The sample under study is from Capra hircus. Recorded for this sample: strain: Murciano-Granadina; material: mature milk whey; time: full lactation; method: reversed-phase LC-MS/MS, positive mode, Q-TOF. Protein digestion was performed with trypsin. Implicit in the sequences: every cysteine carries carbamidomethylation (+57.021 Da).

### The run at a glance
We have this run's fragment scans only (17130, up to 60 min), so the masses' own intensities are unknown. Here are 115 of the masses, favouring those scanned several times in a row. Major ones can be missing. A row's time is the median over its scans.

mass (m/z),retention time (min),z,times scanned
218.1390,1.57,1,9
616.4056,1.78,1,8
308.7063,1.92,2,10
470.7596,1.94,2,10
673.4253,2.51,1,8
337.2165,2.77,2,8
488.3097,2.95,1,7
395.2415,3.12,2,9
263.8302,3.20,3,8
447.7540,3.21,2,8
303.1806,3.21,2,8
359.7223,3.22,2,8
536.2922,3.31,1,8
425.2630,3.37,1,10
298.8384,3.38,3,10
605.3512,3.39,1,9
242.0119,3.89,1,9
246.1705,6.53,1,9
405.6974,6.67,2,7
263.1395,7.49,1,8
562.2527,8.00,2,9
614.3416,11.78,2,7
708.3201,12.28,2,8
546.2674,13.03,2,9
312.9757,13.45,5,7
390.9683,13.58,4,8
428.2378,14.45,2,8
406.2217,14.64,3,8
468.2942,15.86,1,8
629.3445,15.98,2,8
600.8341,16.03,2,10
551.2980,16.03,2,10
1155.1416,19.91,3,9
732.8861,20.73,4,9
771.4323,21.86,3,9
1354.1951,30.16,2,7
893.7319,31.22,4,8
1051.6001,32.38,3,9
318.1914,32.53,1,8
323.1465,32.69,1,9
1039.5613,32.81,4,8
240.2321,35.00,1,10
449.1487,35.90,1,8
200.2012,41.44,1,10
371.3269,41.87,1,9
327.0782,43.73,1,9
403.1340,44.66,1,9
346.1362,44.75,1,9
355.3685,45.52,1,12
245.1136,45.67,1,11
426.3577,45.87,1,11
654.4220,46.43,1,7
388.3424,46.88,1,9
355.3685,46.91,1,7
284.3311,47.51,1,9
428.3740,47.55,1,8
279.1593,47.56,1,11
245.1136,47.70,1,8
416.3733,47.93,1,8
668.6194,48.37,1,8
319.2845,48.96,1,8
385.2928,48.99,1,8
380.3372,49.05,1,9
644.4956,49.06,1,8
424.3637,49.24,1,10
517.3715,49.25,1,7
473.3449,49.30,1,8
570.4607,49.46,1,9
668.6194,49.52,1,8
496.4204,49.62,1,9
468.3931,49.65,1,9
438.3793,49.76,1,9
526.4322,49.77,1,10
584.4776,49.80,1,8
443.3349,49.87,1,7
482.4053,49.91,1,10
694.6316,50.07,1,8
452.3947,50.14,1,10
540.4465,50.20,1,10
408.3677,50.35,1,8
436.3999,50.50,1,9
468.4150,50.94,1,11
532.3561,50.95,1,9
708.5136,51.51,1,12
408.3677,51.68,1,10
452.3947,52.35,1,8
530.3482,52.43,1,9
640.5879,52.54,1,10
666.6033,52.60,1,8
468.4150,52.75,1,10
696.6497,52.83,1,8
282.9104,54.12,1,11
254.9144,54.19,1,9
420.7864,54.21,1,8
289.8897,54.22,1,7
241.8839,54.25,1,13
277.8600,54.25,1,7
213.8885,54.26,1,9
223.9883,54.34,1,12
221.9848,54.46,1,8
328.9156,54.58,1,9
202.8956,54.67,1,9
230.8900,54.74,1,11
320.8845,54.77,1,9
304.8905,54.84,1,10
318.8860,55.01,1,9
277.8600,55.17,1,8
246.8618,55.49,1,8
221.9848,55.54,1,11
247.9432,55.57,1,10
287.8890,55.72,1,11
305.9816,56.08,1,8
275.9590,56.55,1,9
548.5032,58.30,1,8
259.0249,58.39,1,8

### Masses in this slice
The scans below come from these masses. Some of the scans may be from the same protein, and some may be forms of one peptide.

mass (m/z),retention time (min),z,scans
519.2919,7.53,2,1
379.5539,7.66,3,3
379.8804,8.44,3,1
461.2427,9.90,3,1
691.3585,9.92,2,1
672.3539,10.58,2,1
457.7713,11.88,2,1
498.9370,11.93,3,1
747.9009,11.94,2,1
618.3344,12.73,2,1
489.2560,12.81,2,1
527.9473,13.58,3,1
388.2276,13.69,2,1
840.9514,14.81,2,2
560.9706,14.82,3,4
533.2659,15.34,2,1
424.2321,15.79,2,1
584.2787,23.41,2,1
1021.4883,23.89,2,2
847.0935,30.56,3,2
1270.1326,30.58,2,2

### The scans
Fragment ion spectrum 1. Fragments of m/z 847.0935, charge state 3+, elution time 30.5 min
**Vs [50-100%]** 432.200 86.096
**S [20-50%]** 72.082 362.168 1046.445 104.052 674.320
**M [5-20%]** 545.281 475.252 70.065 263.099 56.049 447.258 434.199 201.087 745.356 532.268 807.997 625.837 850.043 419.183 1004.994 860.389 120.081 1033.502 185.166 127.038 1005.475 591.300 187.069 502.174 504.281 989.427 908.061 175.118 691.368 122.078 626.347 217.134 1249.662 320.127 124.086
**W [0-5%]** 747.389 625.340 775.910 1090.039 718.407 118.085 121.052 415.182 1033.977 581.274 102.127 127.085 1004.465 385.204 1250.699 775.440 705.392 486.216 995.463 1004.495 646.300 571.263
Likeliest peptide: FDVIGPPEPILAMLGEDAELPCR
Match confidence: very strong, 99%
Source protein: Butyrophilin subfamily 1 member A1 (BTN1A1, A0A452FN55)
Annotated peaks:
175.12 → y1
432.20 → y3
545.28 → y4
674.32 → y5
745.36 → y6
860.39 → y7
989.43 → y8
1046.45 → y9
1004.50 → y18^2
263.10 → b2
362.17 → b3
475.25 → b4
532.27 → b5
1249.66 → b12
415.18 → y3-NH3
486.22 → y8-H2O^2
571.26 → y10-H2O^2
447.26 → a4
187.07 → GE internal
201.09 → AE internal
385.20 → DVIG internal
70.07 → imm P
72.08 → imm V
86.10 → imm L/I
104.05 → imm M
120.08 → imm F
1004.99 → y18^2 M+1

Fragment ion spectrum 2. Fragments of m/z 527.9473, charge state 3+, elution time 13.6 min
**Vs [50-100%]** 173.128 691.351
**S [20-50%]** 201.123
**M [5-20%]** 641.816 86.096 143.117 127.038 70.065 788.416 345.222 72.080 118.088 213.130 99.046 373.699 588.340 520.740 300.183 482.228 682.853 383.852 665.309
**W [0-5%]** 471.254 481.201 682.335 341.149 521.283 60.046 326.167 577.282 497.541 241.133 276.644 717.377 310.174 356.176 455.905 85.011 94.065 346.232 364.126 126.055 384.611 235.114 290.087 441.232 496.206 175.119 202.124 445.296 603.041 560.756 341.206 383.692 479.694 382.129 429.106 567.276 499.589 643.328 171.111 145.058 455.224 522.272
Likeliest peptide: SLVEDHIAEGSVAVR
Match confidence: very strong, 99%
Source protein: Butyrophilin subfamily 1 member A1 (BTN1A1, A0A452FN55)
Annotated peaks:
175.12 → y1
345.22 → y3
588.34 → y6
717.38 → y7
788.42 → y8
641.82 → y12^2
691.35 → y13^2
201.12 → b2
300.18 → b3
682.34 → y13-H2O^2
682.85 → y13-NH3^2
560.76 → b11-H2O^2
173.13 → a2
522.27 → precursor-NH3^3
143.12 → VA-CO internal
145.06 → GS internal
171.11 → VA internal
481.20 → VEDH internal
72.08 → imm V
86.10 → imm L/I

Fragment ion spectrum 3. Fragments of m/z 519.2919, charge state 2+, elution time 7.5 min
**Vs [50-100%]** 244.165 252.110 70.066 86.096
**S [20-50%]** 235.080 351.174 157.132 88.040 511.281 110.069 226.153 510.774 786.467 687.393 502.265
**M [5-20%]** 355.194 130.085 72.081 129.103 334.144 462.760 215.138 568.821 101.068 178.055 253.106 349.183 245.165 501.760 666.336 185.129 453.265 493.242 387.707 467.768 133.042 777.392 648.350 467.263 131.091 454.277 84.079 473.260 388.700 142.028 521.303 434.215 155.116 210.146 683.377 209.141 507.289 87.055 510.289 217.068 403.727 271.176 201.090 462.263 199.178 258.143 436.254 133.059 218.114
Likeliest peptide: NHVTLTQPK
Match confidence: very strong, 98%
Source protein: Beta-2-microglobulin (B2M, A0A452DY37)
Annotated peaks:
244.17 → y2
473.26 → y4
687.39 → y6
786.47 → y7
462.26 → y8^2
252.11 → b2
351.17 → b3
130.09 → y1-NH3
226.15 → y2-H2O
355.19 → y3-NH3
453.27 → y8-H2O^2
235.08 → b2-NH3
334.14 → b3-NH3
434.22 → b4-H2O
648.35 → b6-H2O
777.39 → b7-NH3
388.70 → b7-H2O^2
87.06 → a1
510.29 → precursor-H2O^2
510.77 → precursor-NH3^2
215.14 → TL internal
70.07 → imm P
72.08 → imm V
84.08 → imm K-NH3
86.10 → imm L/I
110.07 → imm H

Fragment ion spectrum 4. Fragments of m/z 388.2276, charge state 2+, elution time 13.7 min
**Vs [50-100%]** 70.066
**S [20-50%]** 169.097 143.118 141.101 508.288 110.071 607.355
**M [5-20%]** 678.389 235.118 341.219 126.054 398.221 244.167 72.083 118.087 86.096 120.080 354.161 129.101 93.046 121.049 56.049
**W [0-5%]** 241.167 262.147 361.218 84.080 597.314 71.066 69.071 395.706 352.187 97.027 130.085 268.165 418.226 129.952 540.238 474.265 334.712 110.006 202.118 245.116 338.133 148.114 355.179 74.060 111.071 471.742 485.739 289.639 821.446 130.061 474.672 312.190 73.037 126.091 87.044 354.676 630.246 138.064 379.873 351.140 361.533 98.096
Likeliest peptide: PAVFVSR
Match confidence: strong, 95%
Source protein: Butyrophilin subfamily 1 member A1 (BTN1A1, A0A452FN55)
Annotated peaks:
262.15 → y2
361.22 → y3
508.29 → y4
607.36 → y5
678.39 → y6
169.10 → b2
268.17 → b3
141.10 → a2
70.07 → imm P
72.08 → imm V
120.08 → imm F

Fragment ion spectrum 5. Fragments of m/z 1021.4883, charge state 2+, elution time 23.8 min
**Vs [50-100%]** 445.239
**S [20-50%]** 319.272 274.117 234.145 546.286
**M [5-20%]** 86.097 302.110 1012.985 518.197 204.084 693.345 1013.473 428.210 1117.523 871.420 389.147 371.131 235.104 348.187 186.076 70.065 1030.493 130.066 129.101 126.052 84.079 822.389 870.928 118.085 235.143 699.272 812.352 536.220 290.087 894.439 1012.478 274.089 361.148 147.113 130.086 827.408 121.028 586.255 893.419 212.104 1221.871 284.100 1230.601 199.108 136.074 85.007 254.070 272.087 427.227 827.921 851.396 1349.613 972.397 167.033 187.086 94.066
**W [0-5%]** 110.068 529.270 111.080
Likeliest peptide: DWSFYLLSHAEFTPNSK
Match confidence: very strong, 99%
Source protein: Beta-2-microglobulin (B2M, A0A452DY37)
Annotated peaks:
147.11 → y1
234.15 → y2
348.19 → y3
445.24 → y4
546.29 → y5
693.35 → y6
822.39 → y7
893.42 → y8
1030.49 → y9
1117.52 → y10
1230.60 → y11
827.41 → y14^2
870.93 → y15^2
302.11 → b2
389.15 → b3
536.22 → b4
699.27 → b5
812.35 → b6
1012.48 → b8
1349.61 → b11
129.10 → y1-H2O
130.09 → y1-NH3
427.23 → y4-H2O
428.21 → y4-NH3
529.27 → y5-NH3
1013.47 → y9-NH3
284.10 → b2-H2O
371.13 → b3-H2O
518.20 → b4-H2O
274.12 → a2
361.15 → a3
1012.99 → precursor-NH3^2
199.11 → TP internal
212.10 → PN internal
70.07 → imm P
84.08 → imm K-NH3
86.10 → imm L/I
110.07 → imm H
136.07 → imm Y

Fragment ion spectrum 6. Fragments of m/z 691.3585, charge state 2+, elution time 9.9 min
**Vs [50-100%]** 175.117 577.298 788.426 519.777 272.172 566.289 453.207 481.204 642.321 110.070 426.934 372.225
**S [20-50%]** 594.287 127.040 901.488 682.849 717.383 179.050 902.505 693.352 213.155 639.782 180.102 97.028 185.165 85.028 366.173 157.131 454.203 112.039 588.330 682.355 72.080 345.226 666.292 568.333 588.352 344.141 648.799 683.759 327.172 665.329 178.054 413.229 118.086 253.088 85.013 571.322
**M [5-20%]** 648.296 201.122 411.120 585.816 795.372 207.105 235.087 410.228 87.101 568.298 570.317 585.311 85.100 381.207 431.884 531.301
Relative to scan 2, the neutral mass is about 200.12 Da lighter. Shared peaks include scan 2's y1, y3, y6, y7 and y8.
Likeliest peptide: VEDHIAEGSVAVR
Match confidence: very strong, 99%
Source protein: Butyrophilin subfamily 1 member A1 (BTN1A1, A0A452FN55)
Annotated peaks:
175.12 → y1
345.23 → y3
588.35 → y6
717.38 → y7
788.43 → y8
577.30 → y11^2
344.14 → b3
481.20 → b4
594.29 → b5
665.33 → b6
571.32 → y6-NH3
568.30 → y11-H2O^2
201.12 → a2
453.21 → a4
566.29 → a5
682.36 → precursor-H2O^2
682.85 → precursor-NH3^2
72.08 → imm V
110.07 → imm H

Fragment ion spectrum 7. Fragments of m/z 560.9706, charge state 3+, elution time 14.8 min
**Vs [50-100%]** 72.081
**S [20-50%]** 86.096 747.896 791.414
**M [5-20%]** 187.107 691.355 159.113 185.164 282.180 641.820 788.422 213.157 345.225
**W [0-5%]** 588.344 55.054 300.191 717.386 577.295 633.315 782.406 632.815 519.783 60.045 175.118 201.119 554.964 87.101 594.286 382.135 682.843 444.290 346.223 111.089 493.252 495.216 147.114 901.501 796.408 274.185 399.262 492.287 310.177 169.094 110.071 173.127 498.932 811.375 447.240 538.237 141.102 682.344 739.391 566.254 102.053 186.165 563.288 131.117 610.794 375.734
Compared with scan 2, this peptide measures about 99.07 Da heavier. Shared peaks include that scan's y1, y3, y6, y7, y8, y12^2 and y13^2. Moved by the same mass: scan 2's b2 to 300.19 (b3 here), b3 to 399.26 (b4 here).
Likeliest peptide: VSLVEDHIAEGSVAVR
Match confidence: very strong, 99%
Source protein: Butyrophilin subfamily 1 member A1 (BTN1A1, A0A452FN55)
Annotated peaks:
175.12 → y1
274.19 → y2
345.23 → y3
444.29 → y4
588.34 → y6
717.39 → y7
788.42 → y8
901.50 → y9
519.78 → y10^2
577.30 → y11^2
641.82 → y12^2
691.36 → y13^2
747.90 → y14^2
498.93 → y14^3
791.41 → y15^2
187.11 → b2
300.19 → b3
399.26 → b4
447.24 → b8^2
632.82 → y12-H2O^2
633.32 → y12-NH3^2
682.34 → y13-H2O^2
682.84 → y13-NH3^2
739.39 → y14-NH3^2
782.41 → y15-H2O^2
169.09 → b2-H2O
282.18 → b3-H2O
159.11 → a2
554.96 → precursor-H2O^3
185.16 → LV-CO internal
213.16 → LV internal
382.14 → EDH internal
495.22 → EDHI internal
60.05 → imm S
72.08 → imm V
86.10 → imm L/I
102.05 → imm E
110.07 → imm H
87.10 → imm L/I M+1
186.17 → LV-CO internal M+1

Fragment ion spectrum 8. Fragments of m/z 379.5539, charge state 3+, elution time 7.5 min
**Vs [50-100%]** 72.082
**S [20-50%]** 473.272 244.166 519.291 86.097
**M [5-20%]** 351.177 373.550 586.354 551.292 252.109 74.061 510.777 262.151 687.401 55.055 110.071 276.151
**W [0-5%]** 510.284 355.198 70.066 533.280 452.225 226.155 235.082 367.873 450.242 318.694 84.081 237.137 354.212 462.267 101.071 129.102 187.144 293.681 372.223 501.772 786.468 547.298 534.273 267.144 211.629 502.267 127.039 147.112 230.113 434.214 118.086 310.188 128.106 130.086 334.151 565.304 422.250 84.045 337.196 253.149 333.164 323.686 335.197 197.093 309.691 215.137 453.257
Compared with scan 3, the neutral mass is about 99.07 Da heavier. The peaks in common include scan 3's y2, y4, y6, y7 and y8^2. Moved by the same mass: scan 3's b2 to 351.18 (b3 here), b3 to 450.24 (b4 here).
Likeliest peptide: VNHVTLTQPK
Match confidence: very strong, 99%
Source protein: Beta-2-microglobulin (B2M, A0A452DY37)
Annotated peaks:
147.11 → y1
74.06 → y1^2
244.17 → y2
372.22 → y3
473.27 → y4
237.14 → y4^2
586.35 → y5
293.68 → y5^2
687.40 → y6
786.47 → y7
462.27 → y8^2
519.29 → y9^2
351.18 → b3
450.24 → b4
551.29 → b5
276.15 → b5^2
129.10 → y1-H2O
130.09 → y1-NH3
226.16 → y2-H2O
354.21 → y3-H2O
355.20 → y3-NH3
335.20 → y6-H2O^2
453.26 → y8-H2O^2
510.28 → y9-H2O^2
510.78 → y9-NH3^2
197.09 → b2-NH3
333.16 → b3-H2O
334.15 → b3-NH3
533.28 → b5-H2O
534.27 → b5-NH3
267.14 → b5-H2O^2
323.69 → b6-H2O^2
422.25 → a4
373.55 → precursor-H2O^3
187.14 → TL-CO internal
215.14 → TL internal
230.11 → TQ internal
252.11 → NH internal
452.23 → NHVT internal
70.07 → imm P
72.08 → imm V
84.05 → imm Q-NH3
84.08 → imm K-NH3
86.10 → imm L/I
101.07 → imm Q
110.07 → imm H

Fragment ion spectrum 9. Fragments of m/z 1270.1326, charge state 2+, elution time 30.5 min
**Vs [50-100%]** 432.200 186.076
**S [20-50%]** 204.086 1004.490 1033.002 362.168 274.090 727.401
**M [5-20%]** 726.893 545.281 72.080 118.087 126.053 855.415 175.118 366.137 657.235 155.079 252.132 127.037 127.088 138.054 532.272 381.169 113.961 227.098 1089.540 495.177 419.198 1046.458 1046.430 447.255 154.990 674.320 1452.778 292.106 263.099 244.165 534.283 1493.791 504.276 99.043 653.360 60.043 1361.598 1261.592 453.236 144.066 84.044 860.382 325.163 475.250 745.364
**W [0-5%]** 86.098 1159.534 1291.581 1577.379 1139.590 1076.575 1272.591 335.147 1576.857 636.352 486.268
The same neutral mass as scan 1, at another charge and at about the same time. Recurring here: scan 1's y1, y3, y4, y5, y6, y7, y9 and y18^2.
Likeliest peptide: FDVIGPPEPILAMLGEDAELPCR
Match confidence: very strong, 99%
Source protein: Butyrophilin subfamily 1 member A1 (BTN1A1, A0A452FN55)
Annotated peaks:
175.12 → y1
335.15 → y2
432.20 → y3
545.28 → y4
674.32 → y5
745.36 → y6
860.38 → y7
1046.46 → y9
1159.53 → y10
1361.60 → y12
1004.49 → y18^2
1033.00 → y19^2
1089.54 → y20^2
263.10 → b2
362.17 → b3
475.25 → b4
532.27 → b5
855.42 → b8
1493.79 → b14
447.26 → a4
504.28 → a5
1261.59 → precursor-NH3^2
155.08 → GP internal
252.13 → GPP internal
72.08 → imm V
84.04 → imm E-H2O
86.10 → imm L/I

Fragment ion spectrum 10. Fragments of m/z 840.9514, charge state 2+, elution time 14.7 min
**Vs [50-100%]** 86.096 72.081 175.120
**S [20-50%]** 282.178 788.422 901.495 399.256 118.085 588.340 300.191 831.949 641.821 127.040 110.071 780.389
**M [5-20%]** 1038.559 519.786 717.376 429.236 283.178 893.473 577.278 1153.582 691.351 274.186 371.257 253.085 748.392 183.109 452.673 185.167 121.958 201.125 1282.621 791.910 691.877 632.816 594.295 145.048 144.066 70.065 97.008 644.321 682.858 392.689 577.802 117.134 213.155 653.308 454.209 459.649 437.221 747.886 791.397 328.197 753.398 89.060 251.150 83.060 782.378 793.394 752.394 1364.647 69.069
The same neutral mass as scan 7, at another charge and at about the same time. The peaks in common include that scan's y7, y8, y9, y10^2, y12^2, y13^2, y14^2 and y15^2.
Likeliest peptide: VSLVEDHIAEGSVAVR
Match confidence: very strong, 99%
Source protein: Butyrophilin subfamily 1 member A1 (BTN1A1, A0A452FN55)
Annotated peaks:
175.12 → y1
274.19 → y2
588.34 → y6
717.38 → y7
788.42 → y8
901.50 → y9
1038.56 → y10
519.79 → y10^2
1153.58 → y11
1282.62 → y12
641.82 → y12^2
691.35 → y13^2
747.89 → y14^2
791.40 → y15^2
300.19 → b3
399.26 → b4
780.39 → b7
893.47 → b8
328.20 → y3-NH3
632.82 → y12-H2O^2
1364.65 → y13-NH3
282.18 → b3-H2O
831.95 → precursor-H2O^2
251.15 → HI internal
72.08 → imm V
86.10 → imm L/I
110.07 → imm H
748.39 → y14^2 M+1

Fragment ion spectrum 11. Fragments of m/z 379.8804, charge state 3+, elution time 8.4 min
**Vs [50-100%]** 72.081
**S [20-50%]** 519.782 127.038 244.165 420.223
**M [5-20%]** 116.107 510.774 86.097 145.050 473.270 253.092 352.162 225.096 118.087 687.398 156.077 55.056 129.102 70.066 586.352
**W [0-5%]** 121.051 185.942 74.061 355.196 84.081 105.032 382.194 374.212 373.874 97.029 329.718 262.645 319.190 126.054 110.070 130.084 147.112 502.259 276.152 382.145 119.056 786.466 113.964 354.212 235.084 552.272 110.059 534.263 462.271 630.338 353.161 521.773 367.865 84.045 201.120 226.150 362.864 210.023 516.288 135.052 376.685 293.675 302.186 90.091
Against scan 8, the neutral mass is about 0.98 Da heavier. The peaks in common include scan 8's y1, y1^2, y2, y4, y5, y6, y7 and y8^2. Moved by the same mass, divided by the ion's charge: that scan's b3 to 352.16, b5 to 552.27, y9^2 to 519.78.
Likeliest peptide: VN[Deamidated]HVTLTQPK
Match confidence: very strong, 98%
Source protein: Beta-2-microglobulin (B2M, A0A452DY37)
Annotated peaks:
147.11 → y1
74.06 → y1^2
244.17 → y2
473.27 → y4
586.35 → y5
687.40 → y6
786.47 → y7
462.27 → y8^2
519.78 → y9^2
352.16 → b3
552.27 → b5
129.10 → y1-H2O
130.08 → y1-NH3
354.21 → y3-H2O
355.20 → y3-NH3
510.77 → y9-H2O^2
534.26 → b5-H2O
373.87 → precursor-H2O^3
374.21 → precursor-NH3^3
225.10 → N[Deamidated]H-CO internal
253.09 → N[Deamidated]H internal
70.07 → imm P
72.08 → imm V
84.05 → imm Q-NH3
84.08 → imm K-NH3
86.10 → imm L/I
110.07 → imm H

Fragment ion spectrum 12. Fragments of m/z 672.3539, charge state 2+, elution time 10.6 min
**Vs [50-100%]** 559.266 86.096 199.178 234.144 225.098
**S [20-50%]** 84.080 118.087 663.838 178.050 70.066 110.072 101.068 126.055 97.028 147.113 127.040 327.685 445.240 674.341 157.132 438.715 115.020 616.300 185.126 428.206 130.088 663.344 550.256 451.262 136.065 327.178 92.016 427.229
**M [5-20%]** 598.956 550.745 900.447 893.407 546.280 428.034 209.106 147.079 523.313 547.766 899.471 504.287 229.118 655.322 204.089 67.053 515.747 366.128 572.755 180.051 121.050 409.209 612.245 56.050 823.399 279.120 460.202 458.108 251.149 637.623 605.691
Against scan 5, this peptide measures about 698.27 Da lighter. The peaks in common include that scan's y1, y2, y4 and y5.
Likeliest peptide: LLSHAEFTPNSK
Match confidence: very strong, 98%
Source protein: Beta-2-microglobulin (B2M, A0A452DY37)
Annotated peaks:
147.11 → y1
234.14 → y2
445.24 → y4
546.28 → y5
515.75 → y9^2
559.27 → y10^2
451.26 → b4
899.47 → b8
130.09 → y1-NH3
427.23 → y4-H2O
428.21 → y4-NH3
438.72 → y8-NH3^2
550.26 → y10-H2O^2
550.75 → y10-NH3^2
504.29 → b5-H2O
199.18 → a2
663.34 → precursor-H2O^2
663.84 → precursor-NH3^2
225.10 → SH internal
70.07 → imm P
84.08 → imm K-NH3
86.10 → imm L/I
110.07 → imm H

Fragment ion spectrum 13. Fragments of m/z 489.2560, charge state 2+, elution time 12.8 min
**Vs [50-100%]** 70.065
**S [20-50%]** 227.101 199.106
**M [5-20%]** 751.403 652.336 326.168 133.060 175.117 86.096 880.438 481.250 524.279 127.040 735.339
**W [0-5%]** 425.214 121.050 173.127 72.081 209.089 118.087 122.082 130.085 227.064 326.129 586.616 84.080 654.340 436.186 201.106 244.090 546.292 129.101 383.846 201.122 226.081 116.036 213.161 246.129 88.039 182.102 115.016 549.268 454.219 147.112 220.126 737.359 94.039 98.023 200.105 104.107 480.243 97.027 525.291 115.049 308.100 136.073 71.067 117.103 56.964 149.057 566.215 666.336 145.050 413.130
Likeliest peptide: PEVQVYSR
Match confidence: very strong, 99%
Source protein: Beta-2-microglobulin (B2M, A0A452DY37)
Annotated peaks:
175.12 → y1
425.21 → y3
524.28 → y4
652.34 → y5
751.40 → y6
880.44 → y7
227.10 → b2
326.17 → b3
454.22 → b4
209.09 → b2-H2O
199.11 → a2
480.24 → precursor-H2O^2
70.07 → imm P
72.08 → imm V
136.07 → imm Y
71.07 → imm P M+1

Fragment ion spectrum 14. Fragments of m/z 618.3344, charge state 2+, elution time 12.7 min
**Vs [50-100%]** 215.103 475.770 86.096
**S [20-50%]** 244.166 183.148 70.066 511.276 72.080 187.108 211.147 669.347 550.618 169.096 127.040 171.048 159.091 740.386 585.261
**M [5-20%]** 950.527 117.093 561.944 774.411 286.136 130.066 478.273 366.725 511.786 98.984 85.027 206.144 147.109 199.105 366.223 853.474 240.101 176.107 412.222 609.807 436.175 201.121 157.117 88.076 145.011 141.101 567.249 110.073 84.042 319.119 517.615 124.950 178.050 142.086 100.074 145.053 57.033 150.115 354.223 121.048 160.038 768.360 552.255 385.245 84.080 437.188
Likeliest peptide: DVAPLAEAGPAPK
Match confidence: very strong, 99%
Source protein: Solute carrier family 38 member 10 (SLC38A10, A0A452EMV0)
Annotated peaks:
244.17 → y2
669.35 → y7
740.39 → y8
853.47 → y9
950.53 → y10
475.77 → y10^2
215.10 → b2
286.14 → b3
478.27 → b5-H2O
187.11 → a2
141.10 → AP-CO internal
169.10 → AP internal
70.07 → imm P
72.08 → imm V
84.08 → imm K-NH3
86.10 → imm L/I

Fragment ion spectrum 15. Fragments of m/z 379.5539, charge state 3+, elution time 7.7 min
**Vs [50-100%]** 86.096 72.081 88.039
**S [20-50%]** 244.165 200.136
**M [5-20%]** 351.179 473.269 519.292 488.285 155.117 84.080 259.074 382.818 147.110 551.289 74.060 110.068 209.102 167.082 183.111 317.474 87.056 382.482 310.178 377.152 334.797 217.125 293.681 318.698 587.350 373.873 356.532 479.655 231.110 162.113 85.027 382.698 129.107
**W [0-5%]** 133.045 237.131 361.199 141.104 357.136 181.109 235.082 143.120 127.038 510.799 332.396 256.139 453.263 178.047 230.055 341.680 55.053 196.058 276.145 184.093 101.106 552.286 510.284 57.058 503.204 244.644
Same precursor as scan 8 and at about the same time. Shared peaks include scan 8's b5, b5^2, y1, y1^2, y2, y4, y5^2 and y9^2.
Likeliest peptide: VNHVTLTQPK
Match confidence: strong, 90%
Source protein: Beta-2-microglobulin (B2M, A0A452DY37)
Annotated peaks:
147.11 → y1
74.06 → y1^2
244.17 → y2
473.27 → y4
293.68 → y5^2
519.29 → y9^2
351.18 → b3
551.29 → b5
276.15 → b5^2
453.26 → y8-H2O^2
510.28 → y9-H2O^2
373.87 → precursor-NH3^3
72.08 → imm V
84.08 → imm K-NH3
86.10 → imm L/I
87.06 → imm N
101.11 → imm K

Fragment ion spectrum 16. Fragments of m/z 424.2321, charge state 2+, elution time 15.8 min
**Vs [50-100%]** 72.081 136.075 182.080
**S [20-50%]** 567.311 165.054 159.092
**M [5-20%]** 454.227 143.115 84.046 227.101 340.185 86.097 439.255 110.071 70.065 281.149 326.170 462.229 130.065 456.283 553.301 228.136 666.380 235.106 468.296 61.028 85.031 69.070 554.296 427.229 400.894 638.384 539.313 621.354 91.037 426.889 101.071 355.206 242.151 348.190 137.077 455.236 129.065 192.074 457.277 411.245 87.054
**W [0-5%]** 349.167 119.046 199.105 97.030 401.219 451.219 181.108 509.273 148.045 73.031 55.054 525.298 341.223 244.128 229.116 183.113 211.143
Likeliest peptide: IPEVQVY
Match confidence: strong, 90%
Source protein: Beta-2-microglobulin (B2M, A0A452DY37)
Annotated peaks:
182.08 → y1
281.15 → y2
211.14 → b2
340.19 → b3
439.26 → b4
567.31 → b5
666.38 → b6
539.31 → a5
638.38 → a6
199.11 → PE-CO internal
227.10 → PE internal
228.14 → VQ internal
229.12 → EV internal
326.17 → PEV internal
454.23 → PEVQ internal
70.07 → imm P
72.08 → imm V
86.10 → imm L/I
101.07 → imm Q
136.08 → imm Y
137.08 → imm Y M+1

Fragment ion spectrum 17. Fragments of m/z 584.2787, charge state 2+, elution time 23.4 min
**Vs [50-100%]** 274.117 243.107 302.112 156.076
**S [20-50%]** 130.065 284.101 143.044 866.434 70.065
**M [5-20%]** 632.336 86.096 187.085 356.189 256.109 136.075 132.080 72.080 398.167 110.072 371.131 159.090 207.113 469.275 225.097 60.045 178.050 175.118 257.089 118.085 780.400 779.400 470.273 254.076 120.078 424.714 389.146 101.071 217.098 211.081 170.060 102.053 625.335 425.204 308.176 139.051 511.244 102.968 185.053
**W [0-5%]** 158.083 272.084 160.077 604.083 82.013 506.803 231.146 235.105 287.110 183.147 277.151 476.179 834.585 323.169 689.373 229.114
Against scan 5, this peptide measures about 874.42 Da lighter. The peaks in common include that scan's b2 and b3. Moved by the same mass: scan 5's y9 to 156.08 (y1 here), y10 to 243.11 (y2 here), y11 to 356.19 (y3 here).
Likeliest peptide: DWSFYLLSH
Match confidence: very strong, 99%
Source protein: Beta-2-microglobulin (B2M, A0A452DY37)
Annotated peaks:
156.08 → y1
243.11 → y2
356.19 → y3
469.28 → y4
632.34 → y5
779.40 → y6
866.43 → y7
302.11 → b2
389.15 → b3
225.10 → y2-H2O
424.71 → y7-H2O^2
284.10 → b2-H2O
371.13 → b3-H2O
274.12 → a2
207.11 → SF-CO internal
217.10 → SF-H2O internal
235.11 → SF internal
277.15 → YL internal
398.17 → SFY internal
60.05 → imm S
86.10 → imm L/I
110.07 → imm H
120.08 → imm F
136.08 → imm Y
159.09 → imm W

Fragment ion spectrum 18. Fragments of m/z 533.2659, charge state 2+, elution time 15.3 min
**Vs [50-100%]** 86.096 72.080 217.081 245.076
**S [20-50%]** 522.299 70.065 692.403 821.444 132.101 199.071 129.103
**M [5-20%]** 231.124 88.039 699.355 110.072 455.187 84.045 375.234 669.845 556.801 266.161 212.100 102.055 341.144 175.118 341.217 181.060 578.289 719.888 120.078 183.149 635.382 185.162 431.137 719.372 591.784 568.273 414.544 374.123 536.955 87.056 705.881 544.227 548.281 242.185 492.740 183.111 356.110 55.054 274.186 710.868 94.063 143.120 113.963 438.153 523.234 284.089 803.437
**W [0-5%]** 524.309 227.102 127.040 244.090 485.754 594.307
Likeliest peptide: DEEGLFTVR
Match confidence: very strong, 99%
Source protein: Butyrophilin subfamily 1 member A1 (BTN1A1, A0A452FN55)
Annotated peaks:
175.12 → y1
274.19 → y2
375.23 → y3
522.30 → y4
635.38 → y5
692.40 → y6
821.44 → y7
245.08 → b2
374.12 → b3
431.14 → b4
544.23 → b5
803.44 → y7-H2O
356.11 → b3-H2O
88.04 → a1
217.08 → a2
72.08 → imm V
84.05 → imm E-H2O
86.10 → imm L/I
102.06 → imm E
120.08 → imm F

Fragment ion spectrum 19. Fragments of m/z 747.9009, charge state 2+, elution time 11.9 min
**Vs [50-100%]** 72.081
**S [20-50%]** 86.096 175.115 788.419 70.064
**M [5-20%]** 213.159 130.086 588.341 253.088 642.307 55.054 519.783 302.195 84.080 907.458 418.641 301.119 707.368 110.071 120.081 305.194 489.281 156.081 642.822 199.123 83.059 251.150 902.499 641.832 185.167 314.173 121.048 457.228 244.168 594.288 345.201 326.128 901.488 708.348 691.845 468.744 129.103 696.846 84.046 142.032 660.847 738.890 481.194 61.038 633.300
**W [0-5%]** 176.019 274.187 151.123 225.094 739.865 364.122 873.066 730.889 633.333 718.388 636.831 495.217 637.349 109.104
Against scan 6, the neutral mass is about 113.08 Da heavier. Shared peaks include scan 6's y6 and y8. Shifted by that mass: that scan's b3 to 457.23 (b4 here), b4 to 594.29 (b5 here), b5 to 707.37 (b6 here).
Likeliest peptide: LVEDHIAEGSVAVR
Match confidence: very strong, 99%
Source protein: Butyrophilin subfamily 1 member A1 (BTN1A1, A0A452FN55)
Annotated peaks:
274.19 → y2
588.34 → y6
788.42 → y8
519.78 → y10^2
641.83 → y12^2
213.16 → b2
457.23 → b4
594.29 → b5
707.37 → b6
907.46 → b8
660.85 → b13^2
633.30 → y12-NH3^2
185.17 → a2
738.89 → precursor-H2O^2
251.15 → HI internal
314.17 → IAE internal
495.22 → EDHI internal
72.08 → imm V
86.10 → imm L/I
110.07 → imm H

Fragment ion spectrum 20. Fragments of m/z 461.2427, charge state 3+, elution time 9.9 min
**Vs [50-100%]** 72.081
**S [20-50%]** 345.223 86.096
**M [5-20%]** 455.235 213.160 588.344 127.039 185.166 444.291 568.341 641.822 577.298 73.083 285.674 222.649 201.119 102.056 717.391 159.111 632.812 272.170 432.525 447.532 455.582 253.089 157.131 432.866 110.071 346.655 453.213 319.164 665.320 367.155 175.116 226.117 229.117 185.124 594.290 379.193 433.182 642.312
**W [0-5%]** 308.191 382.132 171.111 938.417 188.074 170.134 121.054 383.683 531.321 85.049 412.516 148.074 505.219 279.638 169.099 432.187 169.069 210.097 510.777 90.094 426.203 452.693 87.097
The same neutral mass as scan 6, at another charge and at about the same time. The peaks in common include scan 6's b5, b6, y1, y3, y6, y7 and y11^2.
Likeliest peptide: VEDHIAEGSVAVR
Match confidence: very strong, 99%
Source protein: Butyrophilin subfamily 1 member A1 (BTN1A1, A0A452FN55)
Annotated peaks:
175.12 → y1
345.22 → y3
444.29 → y4
222.65 → y4^2
531.32 → y5
588.34 → y6
717.39 → y7
577.30 → y11^2
641.82 → y12^2
229.12 → b2
594.29 → b5
665.32 → b6
426.20 → b8^2
938.42 → b9
285.67 → y6-H2O^2
510.78 → y10-H2O^2
632.81 → y12-H2O^2
201.12 → a2
455.24 → precursor-H2O^3
171.11 → VA internal
253.09 → DH internal
382.13 → EDH internal
72.08 → imm V
86.10 → imm L/I
102.06 → imm E
110.07 → imm H
73.08 → imm V M+1

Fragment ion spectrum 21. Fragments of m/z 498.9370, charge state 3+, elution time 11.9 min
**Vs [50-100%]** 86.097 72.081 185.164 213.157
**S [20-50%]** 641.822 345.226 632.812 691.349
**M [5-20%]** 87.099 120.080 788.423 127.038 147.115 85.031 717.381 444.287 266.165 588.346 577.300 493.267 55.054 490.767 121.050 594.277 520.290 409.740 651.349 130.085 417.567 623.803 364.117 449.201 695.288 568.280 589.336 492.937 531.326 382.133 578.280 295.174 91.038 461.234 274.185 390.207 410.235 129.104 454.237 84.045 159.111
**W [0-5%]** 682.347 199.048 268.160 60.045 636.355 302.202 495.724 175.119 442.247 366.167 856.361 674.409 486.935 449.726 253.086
Same neutral mass as scan 19, in a different charge state and at about the same time. Recurring here: scan 19's b2, b5, y2, y6, y8 and y12^2.
Likeliest peptide: LVEDHIAEGSVAVR
Match confidence: very strong, 99%
Source protein: Butyrophilin subfamily 1 member A1 (BTN1A1, A0A452FN55)
Annotated peaks:
175.12 → y1
274.19 → y2
345.23 → y3
444.29 → y4
531.33 → y5
266.17 → y5^2
588.35 → y6
717.38 → y7
788.42 → y8
577.30 → y11^2
641.82 → y12^2
691.35 → y13^2
213.16 → b2
594.28 → b5
454.24 → b8^2
442.25 → y9-H2O^2
632.81 → y12-H2O^2
682.35 → y13-H2O^2
185.16 → a2
492.94 → precursor-H2O^3
493.27 → precursor-NH3^3
382.13 → EDH internal
60.05 → imm S
72.08 → imm V
84.05 → imm E-H2O
86.10 → imm L/I

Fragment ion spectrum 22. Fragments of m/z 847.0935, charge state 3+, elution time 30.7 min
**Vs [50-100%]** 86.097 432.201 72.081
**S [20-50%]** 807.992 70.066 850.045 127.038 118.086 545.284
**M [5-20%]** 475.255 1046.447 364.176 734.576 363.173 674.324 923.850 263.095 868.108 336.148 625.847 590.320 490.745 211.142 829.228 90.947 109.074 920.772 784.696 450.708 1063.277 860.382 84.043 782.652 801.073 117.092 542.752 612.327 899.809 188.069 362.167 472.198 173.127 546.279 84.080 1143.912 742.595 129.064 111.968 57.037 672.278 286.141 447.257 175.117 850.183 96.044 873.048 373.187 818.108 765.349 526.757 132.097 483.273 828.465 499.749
Same precursor as scan 1 and at about the same time. Recurring here: that scan's b3, b4, y1, y3, y4, y5, y7 and y9.
Likeliest peptide: FDVIGPPEPILAMLGEDAELPCR
Match confidence: strong, 90%
Source protein: Butyrophilin subfamily 1 member A1 (BTN1A1, A0A452FN55)
Annotated peaks:
175.12 → y1
432.20 → y3
545.28 → y4
674.32 → y5
373.19 → y6^2
860.38 → y7
1046.45 → y9
362.17 → b3
475.26 → b4
364.18 → y6-H2O^2
447.26 → a4
211.14 → PI internal
70.07 → imm P
72.08 → imm V
84.04 → imm E-H2O
86.10 → imm L/I

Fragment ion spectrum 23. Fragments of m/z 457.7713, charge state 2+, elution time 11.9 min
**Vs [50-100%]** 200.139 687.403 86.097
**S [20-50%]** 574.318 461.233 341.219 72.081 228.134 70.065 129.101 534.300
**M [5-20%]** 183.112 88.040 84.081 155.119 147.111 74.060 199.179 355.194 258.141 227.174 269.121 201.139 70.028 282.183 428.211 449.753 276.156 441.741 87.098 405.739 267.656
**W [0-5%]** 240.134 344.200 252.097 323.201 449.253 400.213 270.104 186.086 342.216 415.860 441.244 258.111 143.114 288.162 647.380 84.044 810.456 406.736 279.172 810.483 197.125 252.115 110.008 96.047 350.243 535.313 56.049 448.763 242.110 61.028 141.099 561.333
Likeliest peptide: NLLLGQEK
Match confidence: strong, 95%
Source protein: Butyrophilin subfamily 1 member A1 (BTN1A1, A0A452FN55)
Annotated peaks:
147.11 → y1
276.16 → y2
461.23 → y4
574.32 → y5
687.40 → y6
344.20 → y6^2
228.13 → b2
341.22 → b3
129.10 → y1-H2O
258.14 → y2-H2O
200.14 → a2
448.76 → precursor-H2O^2
449.25 → precursor-NH3^2
186.09 → GQ internal
199.18 → LL-CO internal
227.17 → LL internal
428.21 → LGQE internal
84.04 → imm E-H2O
84.08 → imm K-NH3
86.10 → imm L/I

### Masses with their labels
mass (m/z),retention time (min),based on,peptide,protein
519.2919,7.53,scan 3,NHVTLTQPK,B2M
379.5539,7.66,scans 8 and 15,VNHVTLTQPK,B2M
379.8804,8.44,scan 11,VN[Deamidated]HVTLTQPK,B2M
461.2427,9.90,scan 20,VEDHIAEGSVAVR,BTN1A1
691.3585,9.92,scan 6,VEDHIAEGSVAVR,BTN1A1
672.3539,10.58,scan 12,LLSHAEFTPNSK,B2M
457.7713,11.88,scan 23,NLLLGQEK,BTN1A1
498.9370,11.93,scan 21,LVEDHIAEGSVAVR,BTN1A1
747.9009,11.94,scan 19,LVEDHIAEGSVAVR,BTN1A1
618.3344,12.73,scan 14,DVAPLAEAGPAPK,SLC38A10
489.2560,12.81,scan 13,PEVQVYSR,B2M
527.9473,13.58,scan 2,SLVEDHIAEGSVAVR,BTN1A1
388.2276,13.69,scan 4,PAVFVSR,BTN1A1
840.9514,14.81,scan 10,VSLVEDHIAEGSVAVR,BTN1A1
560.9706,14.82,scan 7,VSLVEDHIAEGSVAVR,BTN1A1
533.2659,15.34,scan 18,DEEGLFTVR,BTN1A1
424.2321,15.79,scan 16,IPEVQVY,B2M
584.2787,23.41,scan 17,DWSFYLLSH,B2M
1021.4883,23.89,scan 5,DWSFYLLSHAEFTPNSK,B2M
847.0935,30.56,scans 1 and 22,FDVIGPPEPILAMLGEDAELPCR,BTN1A1
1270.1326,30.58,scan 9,FDVIGPPEPILAMLGEDAELPCR,BTN1A1

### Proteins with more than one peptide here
- Scans 1, 2, 4, 6, 7, 9, 10, 18, 19, 20, 21, 22 and 23: 8 peptides of Butyrophilin subfamily 1 member A1 (BTN1A1, A0A452FN55). These scans cover residues 29-51, 72-78, 95-110, 195-203 and 222-229 of its 526 residues.
- Scans 3, 5, 8, 11, 12, 13, 15, 16 and 17: 7 peptides of Beta-2-microglobulin (B2M, A0A452DY37). These scans cover residues 24-32, 78-94 and 101-110 of its 124 residues.